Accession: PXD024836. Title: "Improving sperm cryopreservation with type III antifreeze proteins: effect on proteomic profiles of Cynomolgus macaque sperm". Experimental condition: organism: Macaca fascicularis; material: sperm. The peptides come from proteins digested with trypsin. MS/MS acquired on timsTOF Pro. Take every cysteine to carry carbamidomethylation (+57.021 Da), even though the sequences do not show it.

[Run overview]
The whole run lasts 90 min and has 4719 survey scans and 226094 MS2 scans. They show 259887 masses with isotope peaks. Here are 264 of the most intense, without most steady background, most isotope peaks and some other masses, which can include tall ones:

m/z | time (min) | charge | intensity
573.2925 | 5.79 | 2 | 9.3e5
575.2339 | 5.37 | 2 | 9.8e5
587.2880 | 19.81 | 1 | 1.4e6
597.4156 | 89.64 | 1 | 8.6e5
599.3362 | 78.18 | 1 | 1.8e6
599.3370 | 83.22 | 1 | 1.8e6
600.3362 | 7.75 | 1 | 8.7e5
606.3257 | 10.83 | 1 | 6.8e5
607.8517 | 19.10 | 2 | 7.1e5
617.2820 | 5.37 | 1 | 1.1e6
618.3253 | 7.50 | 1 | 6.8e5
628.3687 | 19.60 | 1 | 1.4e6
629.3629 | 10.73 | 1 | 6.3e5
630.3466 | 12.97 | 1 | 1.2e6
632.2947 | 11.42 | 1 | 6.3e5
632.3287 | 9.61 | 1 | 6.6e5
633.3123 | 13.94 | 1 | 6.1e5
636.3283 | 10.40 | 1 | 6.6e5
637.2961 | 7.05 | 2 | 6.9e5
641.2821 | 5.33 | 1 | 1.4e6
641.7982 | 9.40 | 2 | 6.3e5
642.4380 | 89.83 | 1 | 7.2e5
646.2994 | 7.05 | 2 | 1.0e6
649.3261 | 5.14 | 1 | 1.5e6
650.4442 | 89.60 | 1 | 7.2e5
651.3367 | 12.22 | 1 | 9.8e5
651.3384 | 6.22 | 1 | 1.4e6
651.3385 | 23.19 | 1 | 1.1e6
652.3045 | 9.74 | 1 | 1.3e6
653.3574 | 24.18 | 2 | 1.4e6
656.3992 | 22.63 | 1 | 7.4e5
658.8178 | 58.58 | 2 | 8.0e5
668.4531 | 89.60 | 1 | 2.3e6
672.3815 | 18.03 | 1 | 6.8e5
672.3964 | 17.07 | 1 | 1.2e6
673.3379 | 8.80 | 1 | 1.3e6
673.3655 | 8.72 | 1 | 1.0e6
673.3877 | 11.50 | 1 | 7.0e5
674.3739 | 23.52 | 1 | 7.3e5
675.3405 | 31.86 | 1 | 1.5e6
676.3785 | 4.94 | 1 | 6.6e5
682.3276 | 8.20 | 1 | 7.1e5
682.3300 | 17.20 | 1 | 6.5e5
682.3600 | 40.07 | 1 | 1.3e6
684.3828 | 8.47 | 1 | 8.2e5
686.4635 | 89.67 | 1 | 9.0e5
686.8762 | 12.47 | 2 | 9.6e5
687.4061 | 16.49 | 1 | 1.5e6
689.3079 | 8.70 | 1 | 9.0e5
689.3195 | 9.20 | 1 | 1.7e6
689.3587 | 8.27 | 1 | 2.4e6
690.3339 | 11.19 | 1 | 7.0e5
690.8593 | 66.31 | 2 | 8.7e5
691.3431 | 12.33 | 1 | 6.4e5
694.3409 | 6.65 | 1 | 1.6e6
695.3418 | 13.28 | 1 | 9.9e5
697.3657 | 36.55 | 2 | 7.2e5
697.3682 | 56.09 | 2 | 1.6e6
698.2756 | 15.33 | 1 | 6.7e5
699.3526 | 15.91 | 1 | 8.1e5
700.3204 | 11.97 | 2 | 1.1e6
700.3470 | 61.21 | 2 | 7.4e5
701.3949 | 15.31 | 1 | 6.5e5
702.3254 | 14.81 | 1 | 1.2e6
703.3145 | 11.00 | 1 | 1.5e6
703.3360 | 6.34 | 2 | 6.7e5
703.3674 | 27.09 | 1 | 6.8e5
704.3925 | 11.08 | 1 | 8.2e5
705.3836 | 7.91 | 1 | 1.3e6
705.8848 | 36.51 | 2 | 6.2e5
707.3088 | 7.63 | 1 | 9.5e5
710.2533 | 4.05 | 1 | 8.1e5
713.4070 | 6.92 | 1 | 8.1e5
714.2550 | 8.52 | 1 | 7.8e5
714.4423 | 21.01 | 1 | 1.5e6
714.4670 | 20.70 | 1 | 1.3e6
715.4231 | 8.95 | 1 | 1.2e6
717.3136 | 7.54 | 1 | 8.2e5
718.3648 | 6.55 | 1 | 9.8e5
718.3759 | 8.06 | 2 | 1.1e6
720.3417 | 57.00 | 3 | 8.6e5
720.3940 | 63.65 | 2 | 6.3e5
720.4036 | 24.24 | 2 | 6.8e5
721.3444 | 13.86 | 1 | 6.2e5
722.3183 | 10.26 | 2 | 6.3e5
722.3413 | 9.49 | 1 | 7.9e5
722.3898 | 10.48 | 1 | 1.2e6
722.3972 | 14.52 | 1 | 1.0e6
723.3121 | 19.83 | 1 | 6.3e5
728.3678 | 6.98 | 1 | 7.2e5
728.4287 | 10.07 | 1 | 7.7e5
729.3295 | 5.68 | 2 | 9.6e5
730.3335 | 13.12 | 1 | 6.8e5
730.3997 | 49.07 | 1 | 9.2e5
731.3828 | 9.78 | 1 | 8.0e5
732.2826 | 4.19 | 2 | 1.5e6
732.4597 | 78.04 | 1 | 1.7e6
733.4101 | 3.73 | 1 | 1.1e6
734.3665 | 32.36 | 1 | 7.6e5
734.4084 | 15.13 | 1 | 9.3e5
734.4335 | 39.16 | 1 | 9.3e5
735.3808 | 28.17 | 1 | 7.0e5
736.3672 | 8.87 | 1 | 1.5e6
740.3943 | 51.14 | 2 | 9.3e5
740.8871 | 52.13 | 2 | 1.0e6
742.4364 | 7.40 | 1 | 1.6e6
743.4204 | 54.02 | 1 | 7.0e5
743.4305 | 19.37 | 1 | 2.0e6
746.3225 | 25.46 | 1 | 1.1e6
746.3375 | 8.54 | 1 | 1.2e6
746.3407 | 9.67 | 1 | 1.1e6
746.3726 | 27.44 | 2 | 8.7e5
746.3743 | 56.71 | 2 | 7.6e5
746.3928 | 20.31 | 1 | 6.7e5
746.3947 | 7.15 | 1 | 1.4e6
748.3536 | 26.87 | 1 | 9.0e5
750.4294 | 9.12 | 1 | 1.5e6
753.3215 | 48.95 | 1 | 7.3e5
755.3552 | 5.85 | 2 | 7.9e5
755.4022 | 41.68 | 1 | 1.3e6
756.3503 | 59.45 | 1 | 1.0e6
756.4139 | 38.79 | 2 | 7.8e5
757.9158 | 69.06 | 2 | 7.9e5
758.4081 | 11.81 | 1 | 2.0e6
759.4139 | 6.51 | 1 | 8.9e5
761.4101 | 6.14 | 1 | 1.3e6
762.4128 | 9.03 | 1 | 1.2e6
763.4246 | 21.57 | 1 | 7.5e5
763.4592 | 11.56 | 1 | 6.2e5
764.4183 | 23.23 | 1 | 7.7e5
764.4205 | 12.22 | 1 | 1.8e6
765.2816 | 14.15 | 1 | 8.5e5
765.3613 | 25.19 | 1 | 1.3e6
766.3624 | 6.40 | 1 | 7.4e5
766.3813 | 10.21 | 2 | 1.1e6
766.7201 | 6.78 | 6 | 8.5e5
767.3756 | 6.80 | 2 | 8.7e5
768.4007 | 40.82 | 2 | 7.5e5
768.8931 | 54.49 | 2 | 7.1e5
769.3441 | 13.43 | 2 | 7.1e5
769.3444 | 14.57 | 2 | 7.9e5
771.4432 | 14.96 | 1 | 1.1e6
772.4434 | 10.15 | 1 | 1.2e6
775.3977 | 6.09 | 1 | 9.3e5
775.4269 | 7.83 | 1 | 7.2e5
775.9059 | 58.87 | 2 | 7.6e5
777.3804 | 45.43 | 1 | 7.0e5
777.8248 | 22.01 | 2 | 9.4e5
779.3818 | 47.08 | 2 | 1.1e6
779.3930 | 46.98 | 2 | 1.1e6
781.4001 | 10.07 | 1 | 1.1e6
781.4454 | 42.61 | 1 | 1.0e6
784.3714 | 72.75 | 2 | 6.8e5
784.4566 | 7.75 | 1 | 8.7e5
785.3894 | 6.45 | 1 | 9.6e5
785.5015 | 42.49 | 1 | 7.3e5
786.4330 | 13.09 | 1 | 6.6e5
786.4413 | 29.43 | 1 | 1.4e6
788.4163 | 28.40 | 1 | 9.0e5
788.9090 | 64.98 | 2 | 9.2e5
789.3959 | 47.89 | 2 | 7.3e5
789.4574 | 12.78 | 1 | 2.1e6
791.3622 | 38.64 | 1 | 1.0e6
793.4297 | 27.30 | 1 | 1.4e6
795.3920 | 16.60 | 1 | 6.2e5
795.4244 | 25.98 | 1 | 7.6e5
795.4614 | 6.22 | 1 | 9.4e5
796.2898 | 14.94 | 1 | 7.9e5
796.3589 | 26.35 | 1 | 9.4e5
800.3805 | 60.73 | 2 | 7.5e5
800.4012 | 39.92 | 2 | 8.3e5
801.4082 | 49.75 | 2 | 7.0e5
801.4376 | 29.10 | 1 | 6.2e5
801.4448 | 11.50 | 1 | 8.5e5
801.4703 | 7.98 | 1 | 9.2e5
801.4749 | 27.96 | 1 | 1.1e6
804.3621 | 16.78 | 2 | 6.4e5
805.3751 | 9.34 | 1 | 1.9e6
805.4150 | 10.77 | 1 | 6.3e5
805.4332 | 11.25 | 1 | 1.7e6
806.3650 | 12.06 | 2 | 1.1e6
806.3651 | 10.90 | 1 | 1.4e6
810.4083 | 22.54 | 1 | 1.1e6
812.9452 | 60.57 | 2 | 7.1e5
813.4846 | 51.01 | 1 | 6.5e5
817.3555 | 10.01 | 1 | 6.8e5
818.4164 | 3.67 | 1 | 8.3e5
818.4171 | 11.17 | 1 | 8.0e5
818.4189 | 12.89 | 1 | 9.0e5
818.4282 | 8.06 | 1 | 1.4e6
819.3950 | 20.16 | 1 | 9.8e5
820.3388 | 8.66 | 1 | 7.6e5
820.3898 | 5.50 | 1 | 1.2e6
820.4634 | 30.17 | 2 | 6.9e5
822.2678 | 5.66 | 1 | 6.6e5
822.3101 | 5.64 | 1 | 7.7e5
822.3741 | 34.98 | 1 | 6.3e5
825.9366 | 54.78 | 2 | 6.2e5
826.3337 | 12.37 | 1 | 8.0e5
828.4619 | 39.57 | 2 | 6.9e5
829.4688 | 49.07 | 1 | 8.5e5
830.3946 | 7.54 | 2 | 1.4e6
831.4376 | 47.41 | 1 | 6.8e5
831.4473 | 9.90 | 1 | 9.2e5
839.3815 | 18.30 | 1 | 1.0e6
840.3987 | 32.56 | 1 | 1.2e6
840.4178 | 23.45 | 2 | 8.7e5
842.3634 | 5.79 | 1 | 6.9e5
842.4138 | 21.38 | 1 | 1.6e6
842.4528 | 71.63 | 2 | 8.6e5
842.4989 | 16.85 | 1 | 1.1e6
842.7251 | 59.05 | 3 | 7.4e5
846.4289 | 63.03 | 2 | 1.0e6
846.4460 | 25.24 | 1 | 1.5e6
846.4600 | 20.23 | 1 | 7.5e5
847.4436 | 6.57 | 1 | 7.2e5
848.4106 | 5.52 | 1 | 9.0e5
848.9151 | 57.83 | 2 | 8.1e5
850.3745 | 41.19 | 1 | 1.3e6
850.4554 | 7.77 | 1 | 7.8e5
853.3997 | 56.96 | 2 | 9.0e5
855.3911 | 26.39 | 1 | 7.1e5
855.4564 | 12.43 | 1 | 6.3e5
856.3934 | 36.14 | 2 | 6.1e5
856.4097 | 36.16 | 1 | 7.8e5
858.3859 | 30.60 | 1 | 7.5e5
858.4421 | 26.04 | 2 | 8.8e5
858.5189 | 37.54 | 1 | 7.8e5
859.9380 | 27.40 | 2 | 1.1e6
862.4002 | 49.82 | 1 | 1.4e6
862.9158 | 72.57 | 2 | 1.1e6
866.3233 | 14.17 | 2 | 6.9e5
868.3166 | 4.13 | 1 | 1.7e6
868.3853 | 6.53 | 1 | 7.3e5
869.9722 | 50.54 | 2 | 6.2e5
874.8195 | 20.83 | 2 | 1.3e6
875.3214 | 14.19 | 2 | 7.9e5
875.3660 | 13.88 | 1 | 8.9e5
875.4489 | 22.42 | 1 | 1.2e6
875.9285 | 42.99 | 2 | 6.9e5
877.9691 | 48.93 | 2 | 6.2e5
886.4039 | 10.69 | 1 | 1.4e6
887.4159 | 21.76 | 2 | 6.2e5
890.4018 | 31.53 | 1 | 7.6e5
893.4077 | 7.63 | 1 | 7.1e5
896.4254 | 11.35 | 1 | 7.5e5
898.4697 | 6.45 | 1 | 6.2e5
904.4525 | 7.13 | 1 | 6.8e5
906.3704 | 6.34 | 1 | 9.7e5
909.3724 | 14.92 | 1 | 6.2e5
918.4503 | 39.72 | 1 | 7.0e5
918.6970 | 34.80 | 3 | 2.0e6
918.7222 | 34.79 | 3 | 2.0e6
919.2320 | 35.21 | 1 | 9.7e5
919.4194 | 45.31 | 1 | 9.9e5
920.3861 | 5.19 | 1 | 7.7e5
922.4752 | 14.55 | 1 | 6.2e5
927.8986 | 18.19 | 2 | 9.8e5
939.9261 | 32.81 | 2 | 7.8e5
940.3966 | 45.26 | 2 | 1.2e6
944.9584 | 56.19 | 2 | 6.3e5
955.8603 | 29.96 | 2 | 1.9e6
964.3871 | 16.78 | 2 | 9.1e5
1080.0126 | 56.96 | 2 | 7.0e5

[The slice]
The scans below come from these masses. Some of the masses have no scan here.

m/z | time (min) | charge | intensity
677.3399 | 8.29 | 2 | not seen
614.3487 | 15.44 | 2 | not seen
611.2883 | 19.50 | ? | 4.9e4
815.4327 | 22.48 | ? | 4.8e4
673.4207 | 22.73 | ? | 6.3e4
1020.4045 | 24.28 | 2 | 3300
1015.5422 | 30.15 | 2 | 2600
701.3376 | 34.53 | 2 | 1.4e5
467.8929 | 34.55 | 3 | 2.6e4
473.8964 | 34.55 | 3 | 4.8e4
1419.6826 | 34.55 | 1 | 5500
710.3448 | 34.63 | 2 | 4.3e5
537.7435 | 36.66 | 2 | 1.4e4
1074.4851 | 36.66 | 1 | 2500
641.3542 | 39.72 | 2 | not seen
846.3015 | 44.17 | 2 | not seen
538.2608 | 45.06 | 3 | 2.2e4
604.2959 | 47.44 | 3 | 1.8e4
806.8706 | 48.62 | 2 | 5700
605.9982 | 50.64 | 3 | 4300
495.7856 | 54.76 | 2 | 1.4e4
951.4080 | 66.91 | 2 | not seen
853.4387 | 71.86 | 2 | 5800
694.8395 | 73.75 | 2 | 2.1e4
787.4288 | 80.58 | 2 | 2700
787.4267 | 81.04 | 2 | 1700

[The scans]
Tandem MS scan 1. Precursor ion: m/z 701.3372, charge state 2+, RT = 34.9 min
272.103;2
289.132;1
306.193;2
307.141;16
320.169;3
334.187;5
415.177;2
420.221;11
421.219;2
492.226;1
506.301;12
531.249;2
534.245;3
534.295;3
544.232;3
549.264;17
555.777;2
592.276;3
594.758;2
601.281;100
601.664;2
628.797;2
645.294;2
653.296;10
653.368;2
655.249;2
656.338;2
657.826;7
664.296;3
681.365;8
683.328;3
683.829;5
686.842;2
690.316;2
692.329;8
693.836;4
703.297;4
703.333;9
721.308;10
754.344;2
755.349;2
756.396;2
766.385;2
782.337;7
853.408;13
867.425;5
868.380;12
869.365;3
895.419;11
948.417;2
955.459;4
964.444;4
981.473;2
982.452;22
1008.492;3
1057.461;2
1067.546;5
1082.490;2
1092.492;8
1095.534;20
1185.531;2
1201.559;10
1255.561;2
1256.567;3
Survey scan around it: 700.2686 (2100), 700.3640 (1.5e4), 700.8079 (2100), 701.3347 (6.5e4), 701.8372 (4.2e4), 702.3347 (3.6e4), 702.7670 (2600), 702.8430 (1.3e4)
Fragment assignments:
- y(2)-H2O, 289.132
- y(2), 307.141
- b(3)-H2O, 320.169
- int. GDEL, 415.177
- y(3), 420.221
- b(4), 421.219
- a(5), 506.301
- y(4)-H2O, 531.249
- b(5), 534.295
- y(4), 549.264
- y(10)-H2O(2+), 592.276
- y(10)(2+), 601.281
- a(6), 653.368
- y(11)(2+), 657.826
- y(5), 664.296
- b(6), 681.365
- precursor-H2O(2+), 692.329
- y(6)-H2O, 703.297
- y(6), 721.308
- b(8), 853.408
- y(7), 868.380
- b(9)-H2O, 964.444
- y(8), 981.473
- b(9), 982.452
- a(10), 1067.546
- b(10), 1095.534
- y(10), 1201.559
- b(11), 1255.561
- b(11) 13C, 1256.567
Candidate: SLHT[Dehydrated]LFGDELCK (confidence 80%)

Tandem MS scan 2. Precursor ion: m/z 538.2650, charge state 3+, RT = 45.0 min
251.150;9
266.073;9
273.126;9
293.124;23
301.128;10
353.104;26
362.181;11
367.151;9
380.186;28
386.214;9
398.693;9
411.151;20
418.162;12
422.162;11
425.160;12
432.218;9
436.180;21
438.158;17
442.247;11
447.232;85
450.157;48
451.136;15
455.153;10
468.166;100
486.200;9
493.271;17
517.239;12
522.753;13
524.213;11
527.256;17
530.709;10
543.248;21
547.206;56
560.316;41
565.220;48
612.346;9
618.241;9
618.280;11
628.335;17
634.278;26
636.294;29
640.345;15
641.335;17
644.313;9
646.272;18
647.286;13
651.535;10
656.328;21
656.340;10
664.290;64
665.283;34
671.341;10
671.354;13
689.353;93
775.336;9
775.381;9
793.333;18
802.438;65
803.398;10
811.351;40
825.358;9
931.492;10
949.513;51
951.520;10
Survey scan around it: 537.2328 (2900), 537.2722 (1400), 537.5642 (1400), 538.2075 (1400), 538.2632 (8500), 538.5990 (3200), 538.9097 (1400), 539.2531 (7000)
Fragment assignments: nothing assigned
Candidate: no confident match

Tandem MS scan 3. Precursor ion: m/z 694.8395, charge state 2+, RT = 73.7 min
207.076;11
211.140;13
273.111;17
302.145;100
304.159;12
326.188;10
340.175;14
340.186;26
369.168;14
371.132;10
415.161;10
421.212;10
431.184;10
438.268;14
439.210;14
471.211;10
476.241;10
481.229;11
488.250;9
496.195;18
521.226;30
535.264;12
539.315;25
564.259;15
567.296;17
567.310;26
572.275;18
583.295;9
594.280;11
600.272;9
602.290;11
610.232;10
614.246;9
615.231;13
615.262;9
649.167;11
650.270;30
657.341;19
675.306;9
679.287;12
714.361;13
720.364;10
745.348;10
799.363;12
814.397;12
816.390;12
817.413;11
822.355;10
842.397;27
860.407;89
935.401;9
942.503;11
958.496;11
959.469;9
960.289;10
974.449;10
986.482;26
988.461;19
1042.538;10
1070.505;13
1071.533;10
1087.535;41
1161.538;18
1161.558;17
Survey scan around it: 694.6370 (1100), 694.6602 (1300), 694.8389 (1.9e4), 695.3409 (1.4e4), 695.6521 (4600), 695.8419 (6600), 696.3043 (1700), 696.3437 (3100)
Fragment assignments:
- y(2), 302.145
- int. PLE, 340.186
- b(5), 438.268
- a(6), 539.315
- b(6), 567.310
- y(5)-H2O, 600.272
- y(6), 675.306
- a(10), 958.496
- b(10), 986.482
- b(11)-NH3, 1070.505
- b(11), 1087.535
- y(10), 1161.558
Candidate: GGIPLEFGSQTPW (confidence 99%)

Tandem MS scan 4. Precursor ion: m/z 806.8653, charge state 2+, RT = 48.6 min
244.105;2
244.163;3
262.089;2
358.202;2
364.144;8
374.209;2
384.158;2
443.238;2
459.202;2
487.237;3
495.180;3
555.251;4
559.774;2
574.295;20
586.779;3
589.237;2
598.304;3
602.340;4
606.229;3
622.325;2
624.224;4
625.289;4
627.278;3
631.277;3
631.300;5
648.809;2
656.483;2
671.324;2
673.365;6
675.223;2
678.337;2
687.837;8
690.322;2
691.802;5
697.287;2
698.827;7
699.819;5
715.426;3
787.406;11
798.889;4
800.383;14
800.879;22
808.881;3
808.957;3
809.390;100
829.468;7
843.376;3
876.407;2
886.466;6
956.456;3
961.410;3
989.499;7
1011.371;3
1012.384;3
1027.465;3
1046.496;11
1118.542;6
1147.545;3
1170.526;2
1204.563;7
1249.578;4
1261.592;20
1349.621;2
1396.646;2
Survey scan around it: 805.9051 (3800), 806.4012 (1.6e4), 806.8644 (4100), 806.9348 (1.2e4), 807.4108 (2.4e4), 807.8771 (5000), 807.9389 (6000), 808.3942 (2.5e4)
Fragment assignments:
- b(3), 364.144
- b(4), 495.180
- y(9)(2+), 559.774
- y(5), 602.340
- b(5), 624.224
- y(10)(2+), 625.289
- y(11)-NH3(2+), 690.322
- y(11)(2+), 698.827
- y(6), 715.426
- y(7), 829.468
- y(8), 989.499
- b(8), 1011.371
- b(8) 13C, 1012.384
- y(9), 1118.542
- y(10), 1249.578
- y(11), 1396.646
Candidate: SEFMECNLNELVK (confidence 99%)

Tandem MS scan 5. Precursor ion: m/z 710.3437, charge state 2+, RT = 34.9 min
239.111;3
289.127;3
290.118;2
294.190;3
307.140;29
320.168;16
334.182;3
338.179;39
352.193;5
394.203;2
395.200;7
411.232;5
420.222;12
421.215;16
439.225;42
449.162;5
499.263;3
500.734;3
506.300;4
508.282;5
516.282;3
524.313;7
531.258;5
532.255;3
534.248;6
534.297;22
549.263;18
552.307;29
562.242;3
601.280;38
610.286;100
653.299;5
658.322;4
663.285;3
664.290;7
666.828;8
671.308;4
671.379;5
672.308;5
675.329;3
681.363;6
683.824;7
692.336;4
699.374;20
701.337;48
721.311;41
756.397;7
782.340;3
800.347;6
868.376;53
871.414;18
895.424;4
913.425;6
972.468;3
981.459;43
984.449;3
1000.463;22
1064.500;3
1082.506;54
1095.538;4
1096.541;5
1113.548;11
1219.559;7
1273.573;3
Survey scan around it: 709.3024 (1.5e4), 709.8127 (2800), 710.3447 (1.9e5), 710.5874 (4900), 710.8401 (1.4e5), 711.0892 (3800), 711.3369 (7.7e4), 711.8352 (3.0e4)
Fragment assignments:
- int. HT, 239.111
- y(2)-H2O, 289.127
- y(2), 307.140
- b(3)-H2O, 320.168
- int. LHT-H2O, 334.182
- b(3), 338.179
- int. LHT, 352.193
- a(4), 411.232
- y(3), 420.222
- b(4)-H2O, 421.215
- b(4), 439.225
- int. FGDE, 449.162
- int. HTLF, 499.263
- b(9)(2+), 500.734
- a(5), 524.313
- y(4)-H2O, 531.258
- b(5)-H2O, 534.297
- y(4), 549.263
- b(5), 552.307
- y(10)-H2O(2+), 601.280
- y(10)(2+), 610.286
- y(5), 664.290
- y(11)(2+), 666.828
- a(6), 671.379
- b(6)-H2O, 681.363
- b(6), 699.374
- precursor-H2O(2+), 701.337
- y(6), 721.311
- b(7), 756.397
- y(7), 868.376
- b(8), 871.414
- a(9), 972.468
- y(8), 981.459
- b(9), 1000.463
- y(9)-H2O, 1064.500
- y(9), 1082.506
- b(10)-H2O, 1095.538
- b(10)-H2O 13C, 1096.541
- b(10), 1113.548
- y(10), 1219.559
- b(11), 1273.573
Candidate: SLHTLFGDELCK (confidence 99%)

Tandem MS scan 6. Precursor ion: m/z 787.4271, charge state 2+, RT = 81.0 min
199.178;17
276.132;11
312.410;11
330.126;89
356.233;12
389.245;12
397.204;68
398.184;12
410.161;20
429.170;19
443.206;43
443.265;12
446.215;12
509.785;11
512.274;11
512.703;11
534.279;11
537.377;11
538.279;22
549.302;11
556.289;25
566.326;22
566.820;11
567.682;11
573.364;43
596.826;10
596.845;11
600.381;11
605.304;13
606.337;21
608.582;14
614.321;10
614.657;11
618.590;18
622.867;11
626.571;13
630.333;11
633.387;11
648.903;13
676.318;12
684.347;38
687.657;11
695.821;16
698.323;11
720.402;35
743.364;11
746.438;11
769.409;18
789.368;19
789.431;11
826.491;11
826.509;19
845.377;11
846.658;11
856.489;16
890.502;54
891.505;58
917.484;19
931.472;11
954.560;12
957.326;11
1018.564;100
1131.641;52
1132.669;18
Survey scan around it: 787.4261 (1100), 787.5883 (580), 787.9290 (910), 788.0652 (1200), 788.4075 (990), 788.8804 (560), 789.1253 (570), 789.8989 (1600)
Fragment assignments:
- b(3), 330.126
- y(3), 389.245
- b(4), 443.206
- y(9)(2+), 509.785
- b(5)-H2O, 538.279
- b(5), 556.289
- y(10)(2+), 566.326
- y(5), 573.364
- y(11)(2+), 622.867
- b(6), 684.347
- y(6), 720.402
- y(8)-CH4SO, 826.509
- y(8), 890.502
- y(8) 13C, 891.505
- y(9)-CH4SO, 954.560
- y(9), 1018.564
- y(10), 1131.641
Candidate: EAEIIQGIM[Oxidation]ALLTR (confidence 99%)

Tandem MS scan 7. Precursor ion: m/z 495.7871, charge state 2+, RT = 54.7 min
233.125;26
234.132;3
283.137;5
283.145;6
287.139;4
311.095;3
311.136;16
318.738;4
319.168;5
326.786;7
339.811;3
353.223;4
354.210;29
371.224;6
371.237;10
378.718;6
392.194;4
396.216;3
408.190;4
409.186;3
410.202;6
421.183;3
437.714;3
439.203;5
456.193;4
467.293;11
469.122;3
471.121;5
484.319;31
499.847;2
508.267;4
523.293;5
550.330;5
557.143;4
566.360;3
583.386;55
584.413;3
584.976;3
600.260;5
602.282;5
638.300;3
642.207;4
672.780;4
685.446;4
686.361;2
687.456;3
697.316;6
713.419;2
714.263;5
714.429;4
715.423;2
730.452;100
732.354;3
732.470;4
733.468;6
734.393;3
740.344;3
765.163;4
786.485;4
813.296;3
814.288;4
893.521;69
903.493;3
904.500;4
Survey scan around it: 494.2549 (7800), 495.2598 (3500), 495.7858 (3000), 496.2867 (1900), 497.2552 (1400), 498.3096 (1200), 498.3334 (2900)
Fragment assignments:
- a(2), 233.125
- int. YF, 311.136
- y(3)-NH3, 354.210
- y(3), 371.237
- b(3), 408.190
- int. YFV, 410.202
- y(4)-NH3, 467.293
- y(4), 484.319
- y(5)-NH3, 566.360
- y(5), 583.386
- y(6)-NH3, 713.419
- y(6), 730.452
- y(7), 893.521
Candidate: PYFVLPVR (confidence 99%)

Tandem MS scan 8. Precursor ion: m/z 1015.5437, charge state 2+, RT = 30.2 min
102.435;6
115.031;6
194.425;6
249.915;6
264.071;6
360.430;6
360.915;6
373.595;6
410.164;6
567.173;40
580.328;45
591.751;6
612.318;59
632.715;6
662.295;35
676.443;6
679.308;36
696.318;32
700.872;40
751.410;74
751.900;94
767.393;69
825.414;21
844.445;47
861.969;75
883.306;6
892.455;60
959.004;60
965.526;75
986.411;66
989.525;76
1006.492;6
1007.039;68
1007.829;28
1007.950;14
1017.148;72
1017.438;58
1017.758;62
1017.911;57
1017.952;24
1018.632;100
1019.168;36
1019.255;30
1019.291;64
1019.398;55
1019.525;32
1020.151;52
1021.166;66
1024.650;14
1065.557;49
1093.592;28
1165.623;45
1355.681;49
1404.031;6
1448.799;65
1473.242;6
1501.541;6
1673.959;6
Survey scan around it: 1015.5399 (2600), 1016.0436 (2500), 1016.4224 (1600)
Fragment assignments:
- b(6)-H2O, 612.318
- y(6)-NH3, 679.308
- y(6), 696.318
- y(12)(2+), 700.872
- y(13)(2+), 751.410
- b(7), 767.393
- y(17)(2+), 959.004
- b(9), 965.526
- precursor-NH3(2+), 1007.039
- y(9), 1065.557
- b(10), 1093.592
- b(13), 1448.799
Candidate: LSSLQTHVVQLKNSNAYK (confidence 90%)

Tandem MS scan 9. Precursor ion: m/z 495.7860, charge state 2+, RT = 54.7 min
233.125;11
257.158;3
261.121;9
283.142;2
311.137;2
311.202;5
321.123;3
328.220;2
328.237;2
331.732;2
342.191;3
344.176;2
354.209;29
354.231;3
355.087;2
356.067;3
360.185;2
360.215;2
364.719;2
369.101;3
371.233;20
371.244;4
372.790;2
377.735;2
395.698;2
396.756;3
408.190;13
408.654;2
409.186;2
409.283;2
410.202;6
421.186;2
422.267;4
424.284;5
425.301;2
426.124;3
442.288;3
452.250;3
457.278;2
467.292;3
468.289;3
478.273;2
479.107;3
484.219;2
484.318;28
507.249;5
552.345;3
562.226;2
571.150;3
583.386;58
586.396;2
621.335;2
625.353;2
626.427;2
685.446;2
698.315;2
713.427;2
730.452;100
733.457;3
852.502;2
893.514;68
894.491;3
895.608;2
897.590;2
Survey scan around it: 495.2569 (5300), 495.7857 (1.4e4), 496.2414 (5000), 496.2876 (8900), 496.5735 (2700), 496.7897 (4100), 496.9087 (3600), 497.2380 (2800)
The same precursor as scan 7 and at about the same time. Recurring here: that scan's b(3), y(3), y(4), y(5), y(6) and y(7).
Fragment assignments:
- a(2), 233.125
- y(2)-NH3, 257.158
- b(2), 261.121
- int. YF-CO, 283.142
- int. YF, 311.137
- y(3)-NH3, 354.209
- y(3), 371.233
- b(3), 408.190
- int. YFV, 410.202
- int. FVLP, 457.278
- y(4)-NH3, 467.292
- y(4), 484.318
- b(4), 507.249
- y(5), 583.386
- y(6)-NH3, 713.427
- y(6), 730.452
- y(7), 893.514
Candidate: PYFVLPVR (confidence 99%)

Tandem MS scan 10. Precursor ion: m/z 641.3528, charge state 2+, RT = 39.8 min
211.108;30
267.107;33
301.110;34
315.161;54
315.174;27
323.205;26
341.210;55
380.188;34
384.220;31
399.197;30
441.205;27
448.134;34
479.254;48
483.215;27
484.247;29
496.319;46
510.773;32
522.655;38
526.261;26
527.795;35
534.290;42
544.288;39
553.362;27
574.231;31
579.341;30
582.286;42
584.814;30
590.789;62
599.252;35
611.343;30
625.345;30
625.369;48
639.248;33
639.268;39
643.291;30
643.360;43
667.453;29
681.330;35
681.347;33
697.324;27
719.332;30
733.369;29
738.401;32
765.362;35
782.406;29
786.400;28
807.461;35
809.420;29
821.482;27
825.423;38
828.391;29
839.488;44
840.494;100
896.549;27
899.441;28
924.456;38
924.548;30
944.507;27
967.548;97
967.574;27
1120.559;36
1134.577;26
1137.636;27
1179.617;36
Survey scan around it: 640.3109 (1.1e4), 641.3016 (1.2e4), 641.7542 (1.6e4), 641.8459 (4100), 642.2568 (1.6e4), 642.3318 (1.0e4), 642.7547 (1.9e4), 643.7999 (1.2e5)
Fragment assignments:
- b(2)-NH3, 211.108
- b(3), 315.161
- int. IEH, 380.188
- int. EHIV, 479.254
- y(4), 496.319
- b(5)-H2O, 526.261
- y(9)(2+), 527.795
- y(10)(2+), 584.814
- y(5), 625.369
- b(7), 786.400
- y(7)-H2O, 821.482
- y(7), 839.488
- y(8), 967.548
Candidate: INSQTIEHIVK (confidence 99%)

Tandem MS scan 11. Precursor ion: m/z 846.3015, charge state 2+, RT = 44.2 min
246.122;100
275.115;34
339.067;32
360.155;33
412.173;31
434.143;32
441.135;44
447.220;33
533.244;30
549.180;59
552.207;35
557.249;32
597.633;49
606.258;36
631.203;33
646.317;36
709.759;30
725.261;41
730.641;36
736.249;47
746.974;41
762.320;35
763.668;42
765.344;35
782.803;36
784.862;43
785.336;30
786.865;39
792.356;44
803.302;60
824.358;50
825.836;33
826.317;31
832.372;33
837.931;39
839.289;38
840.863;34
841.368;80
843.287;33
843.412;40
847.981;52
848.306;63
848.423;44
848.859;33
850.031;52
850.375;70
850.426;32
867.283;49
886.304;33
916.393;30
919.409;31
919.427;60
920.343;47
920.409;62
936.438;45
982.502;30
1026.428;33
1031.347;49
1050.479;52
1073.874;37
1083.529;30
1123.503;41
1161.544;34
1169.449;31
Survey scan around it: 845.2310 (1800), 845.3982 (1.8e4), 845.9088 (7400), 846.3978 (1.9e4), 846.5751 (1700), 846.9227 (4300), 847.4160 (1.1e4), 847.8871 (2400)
Fragment assignments:
- a(2), 246.122
- y(6)(2+), 434.143
- b(4), 549.180
- y(10)(2+), 709.759
- y(5), 736.249
- y(6), 867.283
Candidate: CLCDLYMHPYCC (confidence 55%)

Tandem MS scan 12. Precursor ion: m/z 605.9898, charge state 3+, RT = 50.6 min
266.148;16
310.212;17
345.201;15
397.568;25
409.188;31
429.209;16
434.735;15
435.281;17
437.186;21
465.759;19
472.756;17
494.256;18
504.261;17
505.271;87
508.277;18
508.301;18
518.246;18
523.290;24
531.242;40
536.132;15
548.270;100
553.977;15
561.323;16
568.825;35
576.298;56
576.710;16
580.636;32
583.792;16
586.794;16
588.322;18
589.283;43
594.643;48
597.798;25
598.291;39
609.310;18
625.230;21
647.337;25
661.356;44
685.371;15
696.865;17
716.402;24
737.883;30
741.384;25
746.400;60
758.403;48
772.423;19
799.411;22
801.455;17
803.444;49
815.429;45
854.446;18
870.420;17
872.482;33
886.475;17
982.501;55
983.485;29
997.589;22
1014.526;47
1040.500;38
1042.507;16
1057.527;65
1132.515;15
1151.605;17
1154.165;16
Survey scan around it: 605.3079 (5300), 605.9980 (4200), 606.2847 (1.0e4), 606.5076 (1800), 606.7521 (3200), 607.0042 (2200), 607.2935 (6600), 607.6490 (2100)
Fragment assignments:
- int. PIV, 310.212
- y(8)-H2O(2+), 434.735
- b(10)(2+), 465.759
- y(4)-NH3, 531.242
- y(4), 548.270
- y(12)-NH3(2+), 589.283
- y(12)(2+), 597.798
- y(13)(2+), 647.337
- y(5), 661.356
- y(14)(2+), 696.865
- y(15)-NH3(2+), 737.883
- y(6)-NH3, 741.384
- y(15)(2+), 746.400
- y(6), 758.403
- y(7), 815.429
- y(8), 886.475
- y(10)-H2O, 982.501
- y(10)-NH3, 983.485
- y(11)-NH3, 1040.500
- y(11), 1057.527
Candidate: NPIVVVHGGGAGPISK[Carbamyl]DR (confidence 90%)

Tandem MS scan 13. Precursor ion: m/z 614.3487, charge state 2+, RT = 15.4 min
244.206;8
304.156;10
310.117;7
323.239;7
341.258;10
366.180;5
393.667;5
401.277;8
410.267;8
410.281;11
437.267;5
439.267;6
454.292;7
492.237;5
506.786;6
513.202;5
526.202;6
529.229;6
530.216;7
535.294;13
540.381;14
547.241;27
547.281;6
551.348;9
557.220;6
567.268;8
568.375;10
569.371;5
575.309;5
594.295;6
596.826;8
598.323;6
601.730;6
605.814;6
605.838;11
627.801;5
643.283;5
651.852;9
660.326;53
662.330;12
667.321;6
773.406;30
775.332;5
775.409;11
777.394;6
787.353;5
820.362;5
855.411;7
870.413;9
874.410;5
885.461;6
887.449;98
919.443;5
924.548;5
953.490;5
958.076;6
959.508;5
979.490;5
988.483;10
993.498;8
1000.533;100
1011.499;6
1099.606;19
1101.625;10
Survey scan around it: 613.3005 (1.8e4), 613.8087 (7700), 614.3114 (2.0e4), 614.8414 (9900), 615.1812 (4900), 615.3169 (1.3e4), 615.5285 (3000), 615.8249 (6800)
Fragment assignments:
- y(2), 304.156
- b(3)-H2O, 323.239
- b(3), 341.258
- y(4)-H2O, 529.229
- y(4)-NH3, 530.216
- a(5), 540.381
- y(4), 547.241
- b(5)-NH3, 551.348
- b(5), 568.375
- precursor-NH3(2+), 605.838
- y(5), 660.326
- y(6), 773.406
- y(7)-NH3, 870.413
- y(7), 887.449
- b(8), 924.548
- y(8), 1000.533
- y(9), 1099.606
Candidate: KVINLINEER (confidence 99%)

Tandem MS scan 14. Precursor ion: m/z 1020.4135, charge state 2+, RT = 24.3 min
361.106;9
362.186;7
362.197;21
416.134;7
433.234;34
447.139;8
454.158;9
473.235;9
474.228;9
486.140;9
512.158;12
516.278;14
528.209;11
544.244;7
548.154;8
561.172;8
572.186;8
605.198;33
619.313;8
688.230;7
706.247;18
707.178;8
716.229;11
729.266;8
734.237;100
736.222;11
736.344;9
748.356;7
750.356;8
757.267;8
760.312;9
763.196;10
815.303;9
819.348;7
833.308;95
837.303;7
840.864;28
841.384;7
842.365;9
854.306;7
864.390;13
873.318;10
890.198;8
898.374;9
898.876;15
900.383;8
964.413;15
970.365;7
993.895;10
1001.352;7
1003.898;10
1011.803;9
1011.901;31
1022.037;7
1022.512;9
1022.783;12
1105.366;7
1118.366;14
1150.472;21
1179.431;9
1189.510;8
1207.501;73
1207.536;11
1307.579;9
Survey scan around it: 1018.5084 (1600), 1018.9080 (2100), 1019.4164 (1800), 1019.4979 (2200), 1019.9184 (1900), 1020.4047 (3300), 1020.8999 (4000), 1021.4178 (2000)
Fragment assignments:
- y(3), 362.197
- y(4), 433.234
- b(4), 447.139
- b(5)-H2O, 486.140
- b(6), 605.198
- y(5), 619.313
- a(7), 706.247
- b(7)-H2O, 716.229
- b(7), 734.237
- y(6), 748.356
- y(14)-NH3(2+), 760.312
- b(8)-H2O, 815.303
- b(8), 833.308
- y(16)(2+), 840.864
- y(17)(2+), 898.374
- y(17)(2+) 13C, 898.876
- y(8), 964.413
- b(10)-H2O, 1001.352
- precursor-NH3(2+), 1011.901
- y(10), 1150.472
- y(11)-H2O, 1189.510
- y(11), 1207.501
Candidate: DEDSGTEVGEGTDEWAQSK (confidence 99%)

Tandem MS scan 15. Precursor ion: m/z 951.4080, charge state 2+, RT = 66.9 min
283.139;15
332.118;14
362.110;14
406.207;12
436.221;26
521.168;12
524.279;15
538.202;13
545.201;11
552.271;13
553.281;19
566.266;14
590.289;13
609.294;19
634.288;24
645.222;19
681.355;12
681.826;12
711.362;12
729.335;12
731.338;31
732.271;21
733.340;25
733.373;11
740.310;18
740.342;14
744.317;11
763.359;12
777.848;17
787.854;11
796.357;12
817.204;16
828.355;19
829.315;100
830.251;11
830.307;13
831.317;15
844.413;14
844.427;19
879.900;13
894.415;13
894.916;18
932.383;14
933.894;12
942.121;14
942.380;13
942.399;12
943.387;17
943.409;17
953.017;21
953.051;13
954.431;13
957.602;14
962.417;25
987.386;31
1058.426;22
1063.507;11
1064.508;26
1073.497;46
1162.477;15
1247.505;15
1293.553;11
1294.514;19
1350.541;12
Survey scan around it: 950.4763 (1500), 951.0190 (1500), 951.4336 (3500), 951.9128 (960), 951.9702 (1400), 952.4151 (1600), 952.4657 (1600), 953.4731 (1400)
Fragment assignments:
- a(2), 283.139
- b(3)-H2O, 406.207
- a(4), 524.279
- b(4), 552.271
- b(5), 609.294
- y(6)-H3PO4, 634.288
- y(5), 645.222
- y(7)-H3PO4, 731.338
- y(6), 732.271
- b(6), 740.342
- y(14)(2+), 796.357
- y(7), 829.315
- y(8)-H3PO4, 844.427
- y(8), 942.399
- b(8)-NH3, 943.409
- y(10)-H3PO4, 1064.508
- b(9), 1073.497
- y(10), 1162.477
- y(12), 1350.541
Candidate: YFLQGMGYIPSAS[Phospho]MTR (confidence 50%); else YFLQGMGYIPS[Phospho]ASMTR (confidence 25%); else YFLQGMGYIPSASMT[Phospho]R (confidence 10%)
The site of the modification is ambiguous.

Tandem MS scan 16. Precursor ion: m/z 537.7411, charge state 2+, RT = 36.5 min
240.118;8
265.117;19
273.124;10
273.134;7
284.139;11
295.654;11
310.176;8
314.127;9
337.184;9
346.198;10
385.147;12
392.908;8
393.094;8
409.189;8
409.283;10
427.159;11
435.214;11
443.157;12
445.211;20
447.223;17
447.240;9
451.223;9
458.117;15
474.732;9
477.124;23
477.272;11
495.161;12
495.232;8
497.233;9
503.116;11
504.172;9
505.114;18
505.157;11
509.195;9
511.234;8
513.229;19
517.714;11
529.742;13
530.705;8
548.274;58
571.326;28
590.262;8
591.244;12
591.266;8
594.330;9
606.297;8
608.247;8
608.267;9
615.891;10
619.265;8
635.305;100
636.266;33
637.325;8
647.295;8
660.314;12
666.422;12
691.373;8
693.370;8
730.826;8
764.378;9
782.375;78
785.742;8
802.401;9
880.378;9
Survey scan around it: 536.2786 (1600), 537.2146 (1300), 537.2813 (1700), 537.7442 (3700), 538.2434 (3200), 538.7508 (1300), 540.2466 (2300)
Fragment assignments:
- a(2), 265.117
- y(2), 310.176
- y(3), 447.240
- b(4)-H2O, 509.195
- y(4), 548.274
- y(5), 635.305
- y(6)-H2O, 764.378
- y(6), 782.375
Candidate: EYFSTHYK (confidence 99%)

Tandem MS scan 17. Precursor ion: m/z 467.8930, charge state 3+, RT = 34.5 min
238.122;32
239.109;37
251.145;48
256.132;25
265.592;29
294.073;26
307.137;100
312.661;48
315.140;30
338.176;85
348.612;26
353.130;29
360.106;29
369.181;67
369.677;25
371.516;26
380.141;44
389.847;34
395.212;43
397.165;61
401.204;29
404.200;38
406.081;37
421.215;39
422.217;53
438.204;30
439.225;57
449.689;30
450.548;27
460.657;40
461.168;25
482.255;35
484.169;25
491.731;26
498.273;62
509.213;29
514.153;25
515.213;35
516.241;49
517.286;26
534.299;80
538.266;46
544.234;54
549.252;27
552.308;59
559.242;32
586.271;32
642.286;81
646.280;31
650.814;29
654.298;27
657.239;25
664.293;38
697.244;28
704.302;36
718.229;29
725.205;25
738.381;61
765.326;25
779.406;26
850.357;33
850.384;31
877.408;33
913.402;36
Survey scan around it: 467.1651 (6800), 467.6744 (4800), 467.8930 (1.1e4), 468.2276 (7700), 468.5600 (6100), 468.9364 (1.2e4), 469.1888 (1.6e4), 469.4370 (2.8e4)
Fragment assignments: nothing assigned
Candidate: unidentified

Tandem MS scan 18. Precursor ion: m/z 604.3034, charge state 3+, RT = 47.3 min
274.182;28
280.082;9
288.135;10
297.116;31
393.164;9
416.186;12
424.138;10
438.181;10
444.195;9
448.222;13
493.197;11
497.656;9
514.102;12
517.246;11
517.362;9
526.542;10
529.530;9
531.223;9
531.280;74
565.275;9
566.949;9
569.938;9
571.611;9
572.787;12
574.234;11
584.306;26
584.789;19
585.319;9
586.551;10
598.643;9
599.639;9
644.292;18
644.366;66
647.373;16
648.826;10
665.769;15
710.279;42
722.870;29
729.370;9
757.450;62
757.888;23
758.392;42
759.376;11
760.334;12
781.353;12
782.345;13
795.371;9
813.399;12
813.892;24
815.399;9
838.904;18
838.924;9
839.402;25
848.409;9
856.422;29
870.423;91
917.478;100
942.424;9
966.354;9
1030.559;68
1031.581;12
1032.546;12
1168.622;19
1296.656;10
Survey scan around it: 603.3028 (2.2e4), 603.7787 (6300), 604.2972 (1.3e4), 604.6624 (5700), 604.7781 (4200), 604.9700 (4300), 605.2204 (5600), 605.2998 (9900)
Fragment assignments:
- y(2), 274.182
- int. S[Dehydrated]QAF, 416.186
- y(4), 531.280
- y(9)(2+), 584.306
- b(6), 644.292
- y(5), 644.366
- y(10)(2+), 648.826
- y(6), 757.450
- y(12)(2+), 757.888
- y(12)(2+) 13C, 758.392
- b(7), 781.353
- y(13)-NH3(2+), 813.399
- y(14)(2+), 856.422
- y(7), 917.478
- y(8), 1030.559
- y(10), 1296.656
Candidate: VS[Dehydrated]QAFEHLCLLQEVR (confidence 85%)

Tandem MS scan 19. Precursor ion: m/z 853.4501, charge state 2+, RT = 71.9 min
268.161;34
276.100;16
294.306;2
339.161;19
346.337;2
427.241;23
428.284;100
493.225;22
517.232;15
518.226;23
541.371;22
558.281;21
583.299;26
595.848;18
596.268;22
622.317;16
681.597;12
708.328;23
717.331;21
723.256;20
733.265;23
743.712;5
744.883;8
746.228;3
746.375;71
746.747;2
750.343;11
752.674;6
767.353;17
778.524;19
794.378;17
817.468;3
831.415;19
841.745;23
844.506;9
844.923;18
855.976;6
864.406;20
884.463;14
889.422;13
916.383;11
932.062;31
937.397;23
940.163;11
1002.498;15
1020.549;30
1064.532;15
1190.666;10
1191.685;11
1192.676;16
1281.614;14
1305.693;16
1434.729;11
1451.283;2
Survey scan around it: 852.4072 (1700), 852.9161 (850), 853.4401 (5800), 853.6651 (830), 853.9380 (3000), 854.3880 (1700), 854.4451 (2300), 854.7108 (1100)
Fragment assignments:
- y(4), 428.284
- y(5), 541.371
- y(10)(2+), 595.848
- y(7), 817.468
- precursor-NH3(2+), 844.923
- b(8), 889.422
- y(10), 1190.666
- y(11), 1305.693
- y(12), 1434.729
Candidate: TAVEDPYLFELPALK (confidence 85%)

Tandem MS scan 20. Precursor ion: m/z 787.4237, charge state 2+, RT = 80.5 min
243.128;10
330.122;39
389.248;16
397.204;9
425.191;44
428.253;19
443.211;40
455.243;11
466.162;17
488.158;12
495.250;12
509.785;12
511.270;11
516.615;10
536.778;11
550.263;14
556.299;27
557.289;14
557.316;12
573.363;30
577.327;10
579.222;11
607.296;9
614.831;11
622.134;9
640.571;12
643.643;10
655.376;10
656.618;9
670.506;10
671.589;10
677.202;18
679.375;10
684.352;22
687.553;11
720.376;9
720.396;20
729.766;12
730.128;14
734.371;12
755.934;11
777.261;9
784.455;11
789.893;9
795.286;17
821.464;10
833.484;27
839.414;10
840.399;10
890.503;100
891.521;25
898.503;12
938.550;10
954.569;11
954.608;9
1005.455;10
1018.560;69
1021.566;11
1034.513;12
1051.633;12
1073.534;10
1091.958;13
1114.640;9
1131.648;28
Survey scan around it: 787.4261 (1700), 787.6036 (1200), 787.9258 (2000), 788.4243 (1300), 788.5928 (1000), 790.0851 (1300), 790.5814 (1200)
The same precursor as scan 6 and at about the same time. Shared peaks include scan 6's b(6), y(3), y(5), y(6), y(8), y(9), y(9)(2+) and y(10).
Fragment assignments:
- b(3), 330.122
- y(3), 389.248
- b(4), 443.211
- y(9)(2+), 509.785
- b(5), 556.299
- y(10)-H2O(2+), 557.316
- y(5), 573.363
- b(6), 684.352
- y(6), 720.396
- y(7), 833.484
- y(8), 890.503
- y(9)-CH4SO, 954.569
- y(9), 1018.560
- y(10), 1131.648
Candidate: EAEIIQGIM[Oxidation]ALLTR (confidence 99%)

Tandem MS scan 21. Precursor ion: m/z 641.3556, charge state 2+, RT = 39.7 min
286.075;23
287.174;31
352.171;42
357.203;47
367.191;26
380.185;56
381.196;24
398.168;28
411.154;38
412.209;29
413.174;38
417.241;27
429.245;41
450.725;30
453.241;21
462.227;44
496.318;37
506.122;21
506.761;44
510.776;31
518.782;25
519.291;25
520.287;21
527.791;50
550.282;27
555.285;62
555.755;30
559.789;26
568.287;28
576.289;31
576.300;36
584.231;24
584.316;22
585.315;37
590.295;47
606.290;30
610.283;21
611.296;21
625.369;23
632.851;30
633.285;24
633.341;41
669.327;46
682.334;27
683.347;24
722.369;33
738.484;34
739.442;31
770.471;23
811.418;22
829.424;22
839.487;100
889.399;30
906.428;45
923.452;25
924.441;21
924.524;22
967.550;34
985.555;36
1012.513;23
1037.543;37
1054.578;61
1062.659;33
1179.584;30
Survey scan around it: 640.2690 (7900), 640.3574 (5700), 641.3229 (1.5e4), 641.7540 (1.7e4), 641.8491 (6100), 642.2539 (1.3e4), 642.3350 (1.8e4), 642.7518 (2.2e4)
The same precursor as scan 10 and at about the same time. Shared peaks include scan 10's y(4), y(5), y(7), y(8) and y(9)(2+).
Fragment assignments:
- a(3), 287.174
- b(8)(2+), 462.227
- y(4), 496.318
- y(9)-H2O(2+), 518.782
- y(9)-NH3(2+), 519.291
- y(9)(2+), 527.791
- b(10)-NH3(2+), 559.789
- y(10)-NH3(2+), 576.300
- y(5), 625.369
- precursor-NH3(2+), 632.851
- y(7), 839.487
- b(8)-NH3, 906.428
- b(8), 923.452
- y(8), 967.550
- y(9)-NH3, 1037.543
- y(9), 1054.578
Candidate: INSQTIEHIVK (confidence 99%)

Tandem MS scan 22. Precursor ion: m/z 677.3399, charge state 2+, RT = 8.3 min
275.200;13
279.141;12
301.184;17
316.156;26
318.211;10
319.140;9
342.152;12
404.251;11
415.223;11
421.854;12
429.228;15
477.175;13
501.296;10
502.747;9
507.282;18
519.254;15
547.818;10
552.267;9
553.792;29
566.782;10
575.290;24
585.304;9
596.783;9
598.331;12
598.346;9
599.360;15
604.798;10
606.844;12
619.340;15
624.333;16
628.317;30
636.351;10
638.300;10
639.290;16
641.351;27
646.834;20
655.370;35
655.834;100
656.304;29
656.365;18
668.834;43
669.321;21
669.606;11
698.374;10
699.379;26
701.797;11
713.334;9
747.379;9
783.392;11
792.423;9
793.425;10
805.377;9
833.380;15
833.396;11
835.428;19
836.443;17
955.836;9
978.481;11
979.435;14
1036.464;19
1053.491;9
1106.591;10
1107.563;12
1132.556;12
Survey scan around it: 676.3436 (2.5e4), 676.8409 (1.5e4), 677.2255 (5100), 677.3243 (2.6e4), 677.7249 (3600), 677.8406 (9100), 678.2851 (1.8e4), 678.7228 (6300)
Fragment assignments:
- y(2)-NH3, 301.184
- y(2), 318.211
- b(4), 319.140
- b(6), 519.254
- y(11)-NH3(2+), 566.782
- y(11)(2+), 575.290
- y(5)-NH3, 624.333
- a(7), 628.317
- b(7)-H2O, 638.300
- y(5), 641.351
- b(7), 656.304
- precursor-NH3(2+), 668.834
- y(6), 698.374
- b(8), 713.334
- y(7), 835.428
- b(11), 1036.464
- y(11)-NH3, 1132.556
Candidate: GFGGVTHGPPEK[Carbamyl]K (confidence 35%)

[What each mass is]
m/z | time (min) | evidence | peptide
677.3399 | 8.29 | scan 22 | GFGGVTHGPPEK[Carbamyl]K (only a guess)
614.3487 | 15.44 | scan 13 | KVINLINEER
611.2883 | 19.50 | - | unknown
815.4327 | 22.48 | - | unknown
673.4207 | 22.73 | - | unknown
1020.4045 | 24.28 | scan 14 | DEDSGTEVGEGTDEWAQSK
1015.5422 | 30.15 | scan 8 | LSSLQTHVVQLKNSNAYK
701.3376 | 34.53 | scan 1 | SLHT[Dehydrated]LFGDELCK (uncertain)
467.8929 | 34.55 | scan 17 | unknown
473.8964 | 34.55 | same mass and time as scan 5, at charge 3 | SLHTLFGDELCK
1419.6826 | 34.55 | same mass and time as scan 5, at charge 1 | SLHTLFGDELCK
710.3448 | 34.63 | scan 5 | SLHTLFGDELCK
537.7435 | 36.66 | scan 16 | EYFSTHYK
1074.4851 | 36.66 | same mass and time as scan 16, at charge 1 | EYFSTHYK
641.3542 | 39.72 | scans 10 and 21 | INSQTIEHIVK
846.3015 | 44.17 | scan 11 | CLCDLYMHPYCC (uncertain)
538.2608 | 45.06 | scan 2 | unknown
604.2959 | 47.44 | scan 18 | VS[Dehydrated]QAFEHLCLLQEVR
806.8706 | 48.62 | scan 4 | SEFMECNLNELVK
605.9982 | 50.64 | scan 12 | NPIVVVHGGGAGPISK[Carbamyl]DR
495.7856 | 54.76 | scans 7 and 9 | PYFVLPVR
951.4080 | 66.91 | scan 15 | YFLQGMGYIPSAS[Phospho]MTR (site uncertain)
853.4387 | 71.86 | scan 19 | TAVEDPYLFELPALK
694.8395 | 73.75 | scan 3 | GGIPLEFGSQTPW
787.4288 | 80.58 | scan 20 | EAEIIQGIM[Oxidation]ALLTR
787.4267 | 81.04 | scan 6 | EAEIIQGIM[Oxidation]ALLTR